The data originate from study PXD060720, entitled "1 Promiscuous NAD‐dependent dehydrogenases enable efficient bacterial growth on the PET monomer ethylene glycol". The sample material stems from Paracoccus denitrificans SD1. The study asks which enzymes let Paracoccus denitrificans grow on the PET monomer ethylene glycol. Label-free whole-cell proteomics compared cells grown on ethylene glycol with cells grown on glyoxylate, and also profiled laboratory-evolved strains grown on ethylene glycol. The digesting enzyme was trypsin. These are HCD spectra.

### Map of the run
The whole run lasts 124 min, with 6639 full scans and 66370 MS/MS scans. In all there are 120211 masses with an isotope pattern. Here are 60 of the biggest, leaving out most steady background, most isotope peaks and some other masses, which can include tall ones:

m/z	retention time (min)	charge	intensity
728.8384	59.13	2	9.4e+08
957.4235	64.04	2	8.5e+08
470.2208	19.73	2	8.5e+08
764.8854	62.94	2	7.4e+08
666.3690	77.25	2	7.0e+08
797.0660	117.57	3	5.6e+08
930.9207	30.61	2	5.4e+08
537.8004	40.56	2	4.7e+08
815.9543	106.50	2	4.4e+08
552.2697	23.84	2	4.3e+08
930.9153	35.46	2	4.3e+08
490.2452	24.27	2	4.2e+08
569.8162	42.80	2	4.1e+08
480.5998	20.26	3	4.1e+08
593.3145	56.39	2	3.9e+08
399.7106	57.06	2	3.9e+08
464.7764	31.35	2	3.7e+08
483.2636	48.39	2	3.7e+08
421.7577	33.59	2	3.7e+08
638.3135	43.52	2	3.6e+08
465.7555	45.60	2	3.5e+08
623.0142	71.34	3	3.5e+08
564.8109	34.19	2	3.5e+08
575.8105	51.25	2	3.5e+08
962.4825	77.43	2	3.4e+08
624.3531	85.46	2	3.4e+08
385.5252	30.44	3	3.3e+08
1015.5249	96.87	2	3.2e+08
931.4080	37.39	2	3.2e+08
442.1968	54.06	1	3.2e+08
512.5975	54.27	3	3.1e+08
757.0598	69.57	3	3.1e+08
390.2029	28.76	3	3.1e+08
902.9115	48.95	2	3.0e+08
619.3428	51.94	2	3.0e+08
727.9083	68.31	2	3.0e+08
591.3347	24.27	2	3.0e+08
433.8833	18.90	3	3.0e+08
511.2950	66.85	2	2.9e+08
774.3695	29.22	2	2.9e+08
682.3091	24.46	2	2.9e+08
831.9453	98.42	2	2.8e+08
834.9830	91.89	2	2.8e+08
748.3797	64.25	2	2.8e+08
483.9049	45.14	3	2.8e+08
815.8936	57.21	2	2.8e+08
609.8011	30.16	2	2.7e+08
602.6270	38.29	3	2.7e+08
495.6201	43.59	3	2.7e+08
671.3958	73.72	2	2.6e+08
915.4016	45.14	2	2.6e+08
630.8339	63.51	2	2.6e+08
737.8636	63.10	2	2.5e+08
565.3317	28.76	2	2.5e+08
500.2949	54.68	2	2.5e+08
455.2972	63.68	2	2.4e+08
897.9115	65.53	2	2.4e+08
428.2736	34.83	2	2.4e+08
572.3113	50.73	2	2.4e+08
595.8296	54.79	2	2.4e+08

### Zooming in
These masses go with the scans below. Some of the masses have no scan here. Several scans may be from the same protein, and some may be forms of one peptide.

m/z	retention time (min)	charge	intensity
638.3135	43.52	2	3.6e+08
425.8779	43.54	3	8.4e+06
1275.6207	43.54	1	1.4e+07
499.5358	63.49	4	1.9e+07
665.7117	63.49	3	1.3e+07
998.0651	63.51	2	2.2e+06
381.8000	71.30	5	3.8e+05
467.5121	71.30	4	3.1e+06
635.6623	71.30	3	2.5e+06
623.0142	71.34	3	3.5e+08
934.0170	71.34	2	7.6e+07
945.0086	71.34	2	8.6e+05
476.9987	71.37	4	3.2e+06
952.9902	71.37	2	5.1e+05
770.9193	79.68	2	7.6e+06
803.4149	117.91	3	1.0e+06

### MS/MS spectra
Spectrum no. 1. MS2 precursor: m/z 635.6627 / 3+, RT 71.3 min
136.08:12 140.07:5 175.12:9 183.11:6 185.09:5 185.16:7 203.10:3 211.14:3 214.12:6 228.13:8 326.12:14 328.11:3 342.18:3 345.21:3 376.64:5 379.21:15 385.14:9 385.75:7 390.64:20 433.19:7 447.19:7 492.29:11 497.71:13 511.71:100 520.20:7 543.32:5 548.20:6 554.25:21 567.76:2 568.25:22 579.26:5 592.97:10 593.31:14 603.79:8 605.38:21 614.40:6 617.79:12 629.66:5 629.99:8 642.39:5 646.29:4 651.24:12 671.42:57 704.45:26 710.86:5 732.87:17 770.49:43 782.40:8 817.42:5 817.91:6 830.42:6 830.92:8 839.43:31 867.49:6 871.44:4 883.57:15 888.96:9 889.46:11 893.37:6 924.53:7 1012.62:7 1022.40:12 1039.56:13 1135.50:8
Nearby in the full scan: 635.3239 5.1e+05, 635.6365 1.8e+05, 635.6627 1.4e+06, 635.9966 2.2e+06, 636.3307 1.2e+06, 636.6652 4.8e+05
Matched peaks: y3 +PTK = 345.21, y5 +IR = 614.40, y6 +G = 671.42, y7 +V = 770.49, y7++ = 385.75, y8 +I = 883.57, y9 +E = 1012.62, y13++ = 732.87, y14++ +V = 782.40, y15++ +N = 839.43, y16++ +V = 888.96, b3 +GAV = 228.13, b4 +N = 342.18, b7 +VGD(+37.95) = 651.24, b9 +EL = 893.37, b10 +E = 1022.40, b11 +I = 1135.50, y15-H2O++ = 830.42, y15-NH3++ = 830.92, p-H2O+++ = 629.66, p-NH3+++ = 629.99, y16++ 13C = 889.46
Proposed peptide: GAVNVGDELEIVGIRPTK + a calcium ion in place of two protons (+37.947 Da) (site open) (confidence 90%)
From: Elongation factor Tu (tuf1, A1B002)

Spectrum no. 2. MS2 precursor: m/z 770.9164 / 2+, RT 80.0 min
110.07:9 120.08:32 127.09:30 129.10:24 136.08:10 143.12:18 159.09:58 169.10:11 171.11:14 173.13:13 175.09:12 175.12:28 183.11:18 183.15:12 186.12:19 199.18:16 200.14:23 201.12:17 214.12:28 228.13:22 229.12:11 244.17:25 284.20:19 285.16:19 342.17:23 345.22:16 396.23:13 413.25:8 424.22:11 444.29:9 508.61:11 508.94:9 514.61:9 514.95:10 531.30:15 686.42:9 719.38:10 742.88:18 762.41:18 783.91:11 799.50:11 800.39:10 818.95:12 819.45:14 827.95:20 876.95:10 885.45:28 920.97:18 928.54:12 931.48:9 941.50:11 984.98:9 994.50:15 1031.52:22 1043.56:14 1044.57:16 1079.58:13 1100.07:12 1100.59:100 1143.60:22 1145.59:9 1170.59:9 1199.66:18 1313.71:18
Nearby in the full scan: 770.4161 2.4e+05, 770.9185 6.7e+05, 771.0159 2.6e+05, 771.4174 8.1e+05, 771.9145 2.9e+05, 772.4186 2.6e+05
Matched peaks: y1 +R = 175.12, y3 +GI = 345.22, y4 +V = 444.29, y6 +EI = 686.42, y7 +L = 799.50, y8 +E = 928.54, y9 +D = 1043.56, y10 +G = 1100.59, y11 +V = 1199.66, y12 +N = 1313.71, b3 +GAV = 228.13, b4 +N = 342.17, b5-NH3 = 424.22, a3 = 200.14, p-NH3++ = 762.41, internal-AVN = 285.16, y9 13C = 1044.57
Proposed peptide: GAVNVGDELEIVGIR (confidence 99%)
From: Elongation factor Tu (tuf1, A1B002)

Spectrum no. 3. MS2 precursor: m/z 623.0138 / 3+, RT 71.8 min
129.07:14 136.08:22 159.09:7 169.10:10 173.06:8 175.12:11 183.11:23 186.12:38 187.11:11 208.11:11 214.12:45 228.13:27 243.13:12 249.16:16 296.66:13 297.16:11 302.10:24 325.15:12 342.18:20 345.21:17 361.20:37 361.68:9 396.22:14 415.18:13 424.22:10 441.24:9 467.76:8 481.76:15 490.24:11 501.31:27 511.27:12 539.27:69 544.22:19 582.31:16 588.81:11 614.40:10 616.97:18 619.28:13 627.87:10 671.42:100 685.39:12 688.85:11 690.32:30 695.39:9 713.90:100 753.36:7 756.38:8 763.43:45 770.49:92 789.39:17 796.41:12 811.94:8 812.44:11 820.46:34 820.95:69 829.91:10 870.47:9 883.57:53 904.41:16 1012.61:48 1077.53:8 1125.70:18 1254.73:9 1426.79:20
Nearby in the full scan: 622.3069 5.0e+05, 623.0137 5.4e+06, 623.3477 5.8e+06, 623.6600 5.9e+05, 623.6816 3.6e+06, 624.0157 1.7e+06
Against scan 1, the neutral mass is about 37.95 Da lighter. Shared peaks include scan 1's b3, b4, y3, y5, y6, y7, y8 and y9. Moved by the same mass, divided by the ion's charge: that scan's y13++ to 713.90, y14++ to 763.43, y15++ to 820.46.
Matched peaks: y3 +PTK = 345.21, y4 +R = 501.31, y5 +I = 614.40, y6 +G = 671.42, y7 +V = 770.49, y8 +I = 883.57, y9 +E = 1012.61, y10 +L = 1125.70, y11 +E = 1254.73, y11++ = 627.87, y12++ +D = 685.39, y13 +G = 1426.79, y13++ = 713.90, y14++ +V = 763.43, y15++ +N = 820.46, b2 +GA = 129.07, b3 +V = 228.13, b4 +N = 342.18, b5 +V = 441.24, y15-NH3++ = 811.94, b4-NH3 = 325.15, b5-NH3 = 424.22, internal-GD = 173.06, internal-VN-CO = 186.12, internal-VN = 214.12, internal-EL = 243.13, internal-GDE = 302.10, internal-GDEL = 415.18, y15-NH3++ 13C = 812.44
Proposed peptide: GAVNVGDELEIVGIRPTK (confidence 99%)
From: Elongation factor Tu (tuf1, A1B002)

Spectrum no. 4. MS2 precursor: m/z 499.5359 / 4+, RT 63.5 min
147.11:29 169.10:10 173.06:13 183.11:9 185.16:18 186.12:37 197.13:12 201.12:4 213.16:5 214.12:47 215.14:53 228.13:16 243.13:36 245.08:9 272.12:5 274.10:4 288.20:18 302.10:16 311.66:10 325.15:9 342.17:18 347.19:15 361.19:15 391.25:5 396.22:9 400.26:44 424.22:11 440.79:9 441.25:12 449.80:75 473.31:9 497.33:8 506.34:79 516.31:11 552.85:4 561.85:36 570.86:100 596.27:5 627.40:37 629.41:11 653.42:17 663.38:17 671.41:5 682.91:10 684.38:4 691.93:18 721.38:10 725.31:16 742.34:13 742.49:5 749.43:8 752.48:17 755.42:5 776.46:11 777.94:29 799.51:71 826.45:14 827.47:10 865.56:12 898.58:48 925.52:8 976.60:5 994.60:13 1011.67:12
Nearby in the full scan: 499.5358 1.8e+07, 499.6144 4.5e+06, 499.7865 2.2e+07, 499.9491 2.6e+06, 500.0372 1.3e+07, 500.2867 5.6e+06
Against scan 3, the neutral mass is about 128.09 Da heavier. The peaks in common include scan 3's b3, b4 and b5. Moved by the same mass: that scan's y3 to 473.31 (y4 here), y4 to 629.41 (y5 here), y5 to 742.49 (y6 here), y6 to 799.51 (y7 here), y7 to 898.58 (y8 here).
Matched peaks: y1 +K = 147.11, y4 +PTK = 473.31, y5 +R = 629.41, y6 +I = 742.49, y7 +G = 799.51, y7++ = 400.26, y8 +V = 898.58, y8++ = 449.80, y9 +I = 1011.67, y9++ = 506.34, y10++ +E = 570.86, y11++ +L = 627.40, y12++ +E = 691.93, y13++ +D = 749.43, y14++ +G = 777.94, b3 +GAV = 228.13, b4 +N = 342.17, b5 +V = 441.25, b8 +GDE = 742.34, y7-H2O++ = 391.25, y8-H2O++ = 440.79, y9-H2O++ = 497.33, y10-H2O++ = 561.85, y12-H2O++ = 682.91, y17-NH3++ = 925.52, b4-NH3 = 325.15, b5-NH3 = 424.22, b7-NH3 = 596.27, b8-NH3 = 725.31, internal-GD = 173.06, internal-IV-CO = 185.16, internal-VN-CO = 186.12, internal-IV = 213.16, internal-VN = 214.12, internal-EL-CO = 215.14, internal-EL = 243.13, internal-DE = 245.08, internal-VGD = 272.12, internal-GDE = 302.10
Proposed peptide: GAVNVGDELEIVGIRPTKK (confidence 99%)
From: Elongation factor Tu (tuf1, A1B002)

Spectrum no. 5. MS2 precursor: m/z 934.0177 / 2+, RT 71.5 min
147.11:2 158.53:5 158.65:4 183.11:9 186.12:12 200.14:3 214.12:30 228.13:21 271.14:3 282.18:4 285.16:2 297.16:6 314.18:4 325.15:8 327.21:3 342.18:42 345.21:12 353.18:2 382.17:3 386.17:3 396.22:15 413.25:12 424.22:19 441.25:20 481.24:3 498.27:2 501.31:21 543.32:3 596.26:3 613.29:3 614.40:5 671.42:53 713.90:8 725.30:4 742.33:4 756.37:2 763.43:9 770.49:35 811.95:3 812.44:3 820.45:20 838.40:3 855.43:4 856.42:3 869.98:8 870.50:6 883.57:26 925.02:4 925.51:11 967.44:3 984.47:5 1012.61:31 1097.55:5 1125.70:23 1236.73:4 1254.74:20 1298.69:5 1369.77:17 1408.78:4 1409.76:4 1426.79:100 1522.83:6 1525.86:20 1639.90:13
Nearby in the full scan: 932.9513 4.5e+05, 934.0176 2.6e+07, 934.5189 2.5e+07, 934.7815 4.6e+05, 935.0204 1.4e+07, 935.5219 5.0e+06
Same neutral mass as scan 3, at another charge and at about the same time. Shared peaks include that scan's y8, y9, y10, y11, y13, y13++, y14++ and y15++.
Matched peaks: y1 +K = 147.11, y3 +PT = 345.21, y4 +R = 501.31, y5 +I = 614.40, y6 +G = 671.42, y7 +V = 770.49, y8 +I = 883.57, y9 +E = 1012.61, y10 +L = 1125.70, y11 +E = 1254.74, y12 +D = 1369.77, y13 +G = 1426.79, y13++ = 713.90, y14 +V = 1525.86, y14++ = 763.43, y15 +N = 1639.90, y15++ = 820.45, y16++ +V = 869.98, b3 +GAV = 228.13, b4 +N = 342.18, b5 +V = 441.25, b6 +G = 498.27, b7 +D = 613.29, b8 +E = 742.33, b10 +LE = 984.47, b11 +I = 1097.55, b15 = 1522.83, y11-H2O = 1236.73, y13-H2O = 1408.78, y13-NH3 = 1409.76, y15-NH3++ = 811.95, b4-NH3 = 325.15, b5-NH3 = 424.22, b6-NH3 = 481.24, b8-NH3 = 725.30, b9-NH3 = 838.40, b10-NH3 = 967.44, a3 = 200.14, a4 = 314.18, a5 = 413.25, p-H2O++ = 925.02, p-NH3++ = 925.51, internal-VN-CO = 186.12, internal-VN = 214.12, internal-NVG = 271.14, internal-AVN = 285.16, internal-NVGD = 386.17
Proposed peptide: GAVNVGDELEIVGIRPTK (confidence 99%)
From: Elongation factor Tu (tuf1, A1B002)

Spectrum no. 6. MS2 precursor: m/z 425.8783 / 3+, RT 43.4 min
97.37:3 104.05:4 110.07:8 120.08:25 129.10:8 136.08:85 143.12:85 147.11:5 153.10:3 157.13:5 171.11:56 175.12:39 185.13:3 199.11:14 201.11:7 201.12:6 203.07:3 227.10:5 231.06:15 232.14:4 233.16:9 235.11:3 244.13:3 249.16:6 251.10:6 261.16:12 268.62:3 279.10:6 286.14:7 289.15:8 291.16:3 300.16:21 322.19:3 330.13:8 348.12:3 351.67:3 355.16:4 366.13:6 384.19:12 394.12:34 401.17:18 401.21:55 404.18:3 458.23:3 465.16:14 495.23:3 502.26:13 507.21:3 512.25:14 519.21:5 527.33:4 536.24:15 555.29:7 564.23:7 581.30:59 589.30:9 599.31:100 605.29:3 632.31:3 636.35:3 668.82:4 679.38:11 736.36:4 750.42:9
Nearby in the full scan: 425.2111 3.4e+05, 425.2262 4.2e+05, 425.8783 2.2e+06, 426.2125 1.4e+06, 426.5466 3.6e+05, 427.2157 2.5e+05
Matched peaks: y1 +R = 175.12, y3 +PE = 401.21, y3++ = 201.11, y4 +T = 502.26, y5 +P = 599.31, y5++ = 300.16, b2 +AV = 171.11, b3 +D = 286.14, b4 +D = 401.17, b5 +Y = 564.23, y3-NH3 = 384.19, y5-H2O = 581.30, y5-H2O++ = 291.16, b2-H2O = 153.10, a2 = 143.12, a5 = 536.24, internal-PT = 199.11, internal-DD-CO = 203.07, internal-PE = 227.10, internal-DD = 231.06, internal-DY-CO = 251.10, internal-DY = 279.10, internal-VDD = 330.13, internal-DDY = 394.12, internal-DDYI = 507.21, imm(Y) = 136.08
Proposed peptide: AVDDYIPTPER (confidence 99%)
From: Elongation factor Tu (tuf1, A1B002)

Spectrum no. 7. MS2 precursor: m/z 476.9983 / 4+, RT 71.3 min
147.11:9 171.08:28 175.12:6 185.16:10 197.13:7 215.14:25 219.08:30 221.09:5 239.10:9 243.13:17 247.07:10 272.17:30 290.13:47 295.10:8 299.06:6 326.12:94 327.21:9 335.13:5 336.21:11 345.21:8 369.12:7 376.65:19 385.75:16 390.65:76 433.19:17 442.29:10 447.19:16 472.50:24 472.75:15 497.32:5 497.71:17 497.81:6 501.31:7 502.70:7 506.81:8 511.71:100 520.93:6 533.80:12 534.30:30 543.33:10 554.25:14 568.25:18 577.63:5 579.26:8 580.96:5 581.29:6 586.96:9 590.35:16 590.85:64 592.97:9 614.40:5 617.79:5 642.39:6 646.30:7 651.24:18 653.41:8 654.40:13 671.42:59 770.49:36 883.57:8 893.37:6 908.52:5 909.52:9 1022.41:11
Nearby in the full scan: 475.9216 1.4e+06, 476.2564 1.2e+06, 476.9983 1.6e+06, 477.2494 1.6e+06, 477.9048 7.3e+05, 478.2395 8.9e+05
Same neutral mass as scan 1, at another charge and at about the same time. The peaks in common include that scan's b9, b10, y3, y5, y6, y7, y7++ and y8.
Matched peaks: y1 +K = 147.11, y3 +PT = 345.21, y4 +R = 501.31, y5 +I = 614.40, y6 +G = 671.42, y6++ = 336.21, y7 +V = 770.49, y7++ = 385.75, y8 +I = 883.57, y8++ = 442.29, y9++ +E = 506.81, b7 = 651.24, b9 +EL = 893.37, b10 +E = 1022.41, y6-H2O = 653.41, y6-NH3 = 654.40, y9-H2O++ = 497.81, p-H2O++++ = 472.50, internal-GIR = 327.21, p-H2O++++ 13C = 472.75
Proposed peptide: GAVNVGDELEIVGIRPTK and a calcium ion in place of two protons (+37.947 Da), position not fixed by the fragments (confidence 90%)
From: Elongation factor Tu (tuf1, A1B002)

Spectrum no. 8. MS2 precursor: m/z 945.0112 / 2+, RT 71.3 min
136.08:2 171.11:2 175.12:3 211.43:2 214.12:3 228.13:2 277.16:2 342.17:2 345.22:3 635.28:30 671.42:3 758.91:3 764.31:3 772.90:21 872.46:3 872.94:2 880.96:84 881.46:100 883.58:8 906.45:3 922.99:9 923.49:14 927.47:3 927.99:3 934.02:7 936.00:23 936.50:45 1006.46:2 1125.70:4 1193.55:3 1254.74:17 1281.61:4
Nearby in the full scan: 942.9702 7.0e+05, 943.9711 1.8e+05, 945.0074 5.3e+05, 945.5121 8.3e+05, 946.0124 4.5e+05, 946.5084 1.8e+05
Matched peaks: y3 +PTK = 345.22, y6 +GIR = 671.42, y8 +IV = 883.58, y10 +LE = 1125.70, y11 +E = 1254.74, b3 +GAV = 228.13, b4 +N = 342.17, b7 +VGD(+21.98) = 635.28, b8 +E = 764.31, b10 +LE = 1006.46, b15++ = 772.90, y16-NH3++ = 872.46, p-H2O++ = 936.00, p-NH3++ = 936.50, internal-AV = 171.11, internal-VN = 214.12
Proposed peptide: GAVNVGDELEIVGIRPTK, carrying a sodium ion in place of a proton (+21.982 Da) at an undetermined site (confidence 40%)
From: Elongation factor Tu (tuf1, A1B002), if the peptide is right

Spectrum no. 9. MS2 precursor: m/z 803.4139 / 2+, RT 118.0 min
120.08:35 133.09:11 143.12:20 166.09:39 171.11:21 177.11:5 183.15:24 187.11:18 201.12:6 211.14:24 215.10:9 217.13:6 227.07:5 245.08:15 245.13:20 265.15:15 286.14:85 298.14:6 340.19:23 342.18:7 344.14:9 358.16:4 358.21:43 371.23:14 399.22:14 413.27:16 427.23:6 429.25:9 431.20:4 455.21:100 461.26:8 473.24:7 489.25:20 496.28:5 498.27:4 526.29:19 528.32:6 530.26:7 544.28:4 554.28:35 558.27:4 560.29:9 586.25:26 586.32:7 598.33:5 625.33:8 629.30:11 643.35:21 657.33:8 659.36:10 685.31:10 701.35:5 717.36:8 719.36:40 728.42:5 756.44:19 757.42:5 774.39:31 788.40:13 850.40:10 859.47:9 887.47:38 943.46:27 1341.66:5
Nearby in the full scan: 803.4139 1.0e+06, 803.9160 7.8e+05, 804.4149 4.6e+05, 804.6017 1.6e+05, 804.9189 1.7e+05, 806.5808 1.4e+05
Matched peaks: y1 +F = 166.09, y2 +V = 265.15, y6 = 719.36, y7 +M = 850.40, b2 +AV = 171.11, b3 +D = 286.14, b4 +L = 399.22, b5 +P = 496.28, b6 +F = 643.35, b7 +L = 756.44, b8 +M = 887.47, b12 = 1341.66, y6-H2O = 701.35, b6-H2O = 625.33, a2 = 143.12, a4 = 371.23, a8 = 859.47, internal-PIE = 340.19, internal-LMP = 342.18, internal-EDV = 344.14, internal-IED = 358.16, internal-LPF = 358.21, internal-PIED = 455.21, internal-DLPF = 473.24, internal-PFLM = 489.25, internal-PIEDV = 554.28, imm(F) = 120.08
Proposed peptide: AVDLPFLMPIEDVF (confidence 99%)
From: Elongation factor Tu (tuf1, A1B002)

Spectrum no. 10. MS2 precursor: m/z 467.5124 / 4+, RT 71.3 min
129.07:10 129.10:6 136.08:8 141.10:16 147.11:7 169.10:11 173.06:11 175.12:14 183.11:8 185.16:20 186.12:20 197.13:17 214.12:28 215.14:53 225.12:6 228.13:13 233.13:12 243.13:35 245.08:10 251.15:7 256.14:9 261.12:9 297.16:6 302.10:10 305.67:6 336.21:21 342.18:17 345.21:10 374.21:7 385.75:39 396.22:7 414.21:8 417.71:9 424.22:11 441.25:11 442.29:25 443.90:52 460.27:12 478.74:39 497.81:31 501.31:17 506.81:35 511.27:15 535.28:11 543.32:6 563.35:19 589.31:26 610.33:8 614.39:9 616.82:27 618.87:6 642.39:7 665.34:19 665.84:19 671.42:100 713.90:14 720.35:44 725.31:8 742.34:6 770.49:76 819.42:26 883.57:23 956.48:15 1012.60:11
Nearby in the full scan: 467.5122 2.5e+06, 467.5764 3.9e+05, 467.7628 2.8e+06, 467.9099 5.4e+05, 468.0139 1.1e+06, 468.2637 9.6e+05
The same neutral mass as scan 5, at another charge and at about the same time. Recurring here: scan 5's y3, y4, y5, y6, y7, y8, y9 and y13++.
Matched peaks: y1 +K = 147.11, y3 +PT = 345.21, y4 +R = 501.31, y5 +I = 614.39, y6 +G = 671.42, y6++ = 336.21, y7 +V = 770.49, y7++ = 385.75, y8 +I = 883.57, y8++ = 442.29, y9 +E = 1012.60, y9++ = 506.81, y10++ +L = 563.35, y13++ +GDE = 713.90, b2 +GA = 129.07, b3 +V = 228.13, b4 +N = 342.18, b5 +V = 441.25, b8 +GDE = 742.34, y1-H2O = 129.10, y9-H2O++ = 497.81, y11-H2O++ = 618.87, b5-NH3 = 424.22, b8-NH3 = 725.31, internal-GD = 173.06, internal-VN-CO = 186.12, internal-VN = 214.12, internal-EL-CO = 215.14, internal-EL-H2O = 225.12, internal-EL = 243.13, internal-DE = 245.08, internal-GDE = 302.10
Proposed peptide: GAVNVGDELEIVGIRPTK (confidence 99%)
From: Elongation factor Tu (tuf1, A1B002)

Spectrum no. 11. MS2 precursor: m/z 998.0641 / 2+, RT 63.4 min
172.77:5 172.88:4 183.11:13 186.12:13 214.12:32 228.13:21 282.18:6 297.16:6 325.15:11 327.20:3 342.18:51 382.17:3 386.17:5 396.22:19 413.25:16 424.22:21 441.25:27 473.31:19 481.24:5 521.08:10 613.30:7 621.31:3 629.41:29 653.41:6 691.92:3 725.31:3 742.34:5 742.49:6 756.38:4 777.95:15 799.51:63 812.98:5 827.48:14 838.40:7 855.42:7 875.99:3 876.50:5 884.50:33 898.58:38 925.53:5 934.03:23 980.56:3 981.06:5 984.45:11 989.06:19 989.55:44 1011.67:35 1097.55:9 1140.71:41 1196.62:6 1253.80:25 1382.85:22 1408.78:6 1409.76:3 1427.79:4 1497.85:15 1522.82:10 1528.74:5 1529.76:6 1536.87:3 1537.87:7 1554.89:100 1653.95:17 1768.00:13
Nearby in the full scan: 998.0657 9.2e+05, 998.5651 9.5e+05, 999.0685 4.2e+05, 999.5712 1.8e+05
The same neutral mass as scan 4, in a different charge state and at about the same time. The peaks in common include scan 4's y4, y5, y6, y7, y8, y9, y12++ and y14++.
Matched peaks: y4 = 473.31, y5 +R = 629.41, y6 +I = 742.49, y7 +G = 799.51, y8 +V = 898.58, y9 +I = 1011.67, y10 +E = 1140.71, y11 +L = 1253.80, y12 +E = 1382.85, y12++ = 691.92, y13 +D = 1497.85, y14 +G = 1554.89, y14++ = 777.95, y15 +V = 1653.95, y15++ = 827.48, y16 +N = 1768.00, y16++ = 884.50, y17++ +V = 934.03, b3 +GAV = 228.13, b4 +N = 342.18, b5 +V = 441.25, b7 +GD = 613.30, b8 +E = 742.34, b9 +L = 855.42, b11 +EI = 1097.55, b12 +V = 1196.62, b15 +GIR = 1522.82, y14-H2O = 1536.87, y14-NH3 = 1537.87, y16-NH3++ = 875.99, y17-NH3++ = 925.53, b4-NH3 = 325.15, b5-NH3 = 424.22, b6-NH3 = 481.24, b8-NH3 = 725.31, b9-NH3 = 838.40, a5 = 413.25, p-H2O++ = 989.06, p-NH3++ = 989.55, internal-VN-CO = 186.12, internal-VN = 214.12, internal-PTK = 327.20, internal-NVGD = 386.17, y16-NH3++ 13C = 876.50
Proposed peptide: GAVNVGDELEIVGIRPTKK (confidence 99%)
From: Elongation factor Tu (tuf1, A1B002)

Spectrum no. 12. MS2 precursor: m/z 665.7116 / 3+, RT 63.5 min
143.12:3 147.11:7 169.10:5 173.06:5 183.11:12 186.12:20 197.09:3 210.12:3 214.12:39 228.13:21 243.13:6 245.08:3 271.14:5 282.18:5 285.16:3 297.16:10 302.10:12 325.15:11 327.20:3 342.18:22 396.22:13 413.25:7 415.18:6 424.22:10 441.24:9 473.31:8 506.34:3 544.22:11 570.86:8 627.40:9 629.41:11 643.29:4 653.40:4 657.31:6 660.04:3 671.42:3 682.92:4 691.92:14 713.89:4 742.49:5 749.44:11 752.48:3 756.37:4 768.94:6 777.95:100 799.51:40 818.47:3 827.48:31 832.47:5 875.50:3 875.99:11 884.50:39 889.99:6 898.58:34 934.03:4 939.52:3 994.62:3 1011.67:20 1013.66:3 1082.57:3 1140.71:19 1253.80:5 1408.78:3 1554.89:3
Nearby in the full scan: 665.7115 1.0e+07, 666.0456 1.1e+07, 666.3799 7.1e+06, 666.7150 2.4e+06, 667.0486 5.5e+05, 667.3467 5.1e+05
Same neutral mass as scan 11, at another charge and at about the same time. The peaks in common include scan 11's y10, y11, y12++, y14, y14++, y15++, y16++ and y17++.
Matched peaks: y1 +K = 147.11, y4 +PTK = 473.31, y5 +R = 629.41, y6 +I = 742.49, y7 +G = 799.51, y8 +V = 898.58, y9 +I = 1011.67, y9++ = 506.34, y10 +E = 1140.71, y10++ = 570.86, y11 +L = 1253.80, y11++ = 627.40, y12++ +E = 691.92, y13++ +D = 749.44, y14 +G = 1554.89, y14++ = 777.95, y15++ +V = 827.48, y16++ +N = 884.50, y17++ +V = 934.03, b3 +GAV = 228.13, b4 +N = 342.18, b5 +V = 441.24, y12-H2O++ = 682.92, y14-H2O++ = 768.94, y15-H2O++ = 818.47, y16-H2O++ = 875.50, y16-NH3++ = 875.99, b3-H2O = 210.12, b4-NH3 = 325.15, b5-NH3 = 424.22, a5 = 413.25, p-NH3+++ = 660.04, internal-GD = 173.06, internal-VN-CO = 186.12, internal-VN = 214.12, internal-EL = 243.13, internal-DE = 245.08, internal-NVG = 271.14, internal-AVN = 285.16, internal-GDE = 302.10, internal-PTK = 327.20, internal-GDEL = 415.18
Proposed peptide: GAVNVGDELEIVGIRPTKK (confidence 99%)
From: Elongation factor Tu (tuf1, A1B002)

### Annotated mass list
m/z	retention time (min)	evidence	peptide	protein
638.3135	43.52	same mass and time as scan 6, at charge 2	AVDDYIPTPER	tuf1
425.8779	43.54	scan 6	AVDDYIPTPER	tuf1
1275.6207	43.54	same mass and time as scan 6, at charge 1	AVDDYIPTPER	tuf1
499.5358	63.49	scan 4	GAVNVGDELEIVGIRPTKK	tuf1
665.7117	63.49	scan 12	GAVNVGDELEIVGIRPTKK	tuf1
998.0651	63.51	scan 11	GAVNVGDELEIVGIRPTKK	tuf1
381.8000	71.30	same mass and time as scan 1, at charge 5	GAVNVGDELEIVGIRPTK plus a calcium ion in place of two protons (+37.947 Da), site not determined	tuf1
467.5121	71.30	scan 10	GAVNVGDELEIVGIRPTK	tuf1
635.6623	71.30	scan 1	GAVNVGDELEIVGIRPTK with a calcium ion in place of two protons (+37.947 Da); the site is not settled	tuf1
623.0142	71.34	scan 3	GAVNVGDELEIVGIRPTK	tuf1
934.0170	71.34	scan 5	GAVNVGDELEIVGIRPTK	tuf1
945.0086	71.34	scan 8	GAVNVGDELEIVGIRPTK + a sodium ion in place of a proton (+21.982 Da) (site open) (only a guess)	tuf1, if the peptide is right
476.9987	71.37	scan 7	GAVNVGDELEIVGIRPTK with a calcium ion in place of two protons (+37.947 Da); the site is not settled	tuf1
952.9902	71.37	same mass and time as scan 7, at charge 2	GAVNVGDELEIVGIRPTK and a calcium ion in place of two protons (+37.947 Da), position not fixed by the fragments	tuf1
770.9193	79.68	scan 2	GAVNVGDELEIVGIR	tuf1
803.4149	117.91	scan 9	AVDLPFLMPIEDVF	tuf1

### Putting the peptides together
- Scans 1, 2, 3, 4, 5, 6, 7, 9, 10, 11 and 12: 5 peptides of Elongation factor Tu (tuf1, A1B002). These scans cover residues 192-216 and 232-250 of its 391 residues. Scan 8 may belong here too.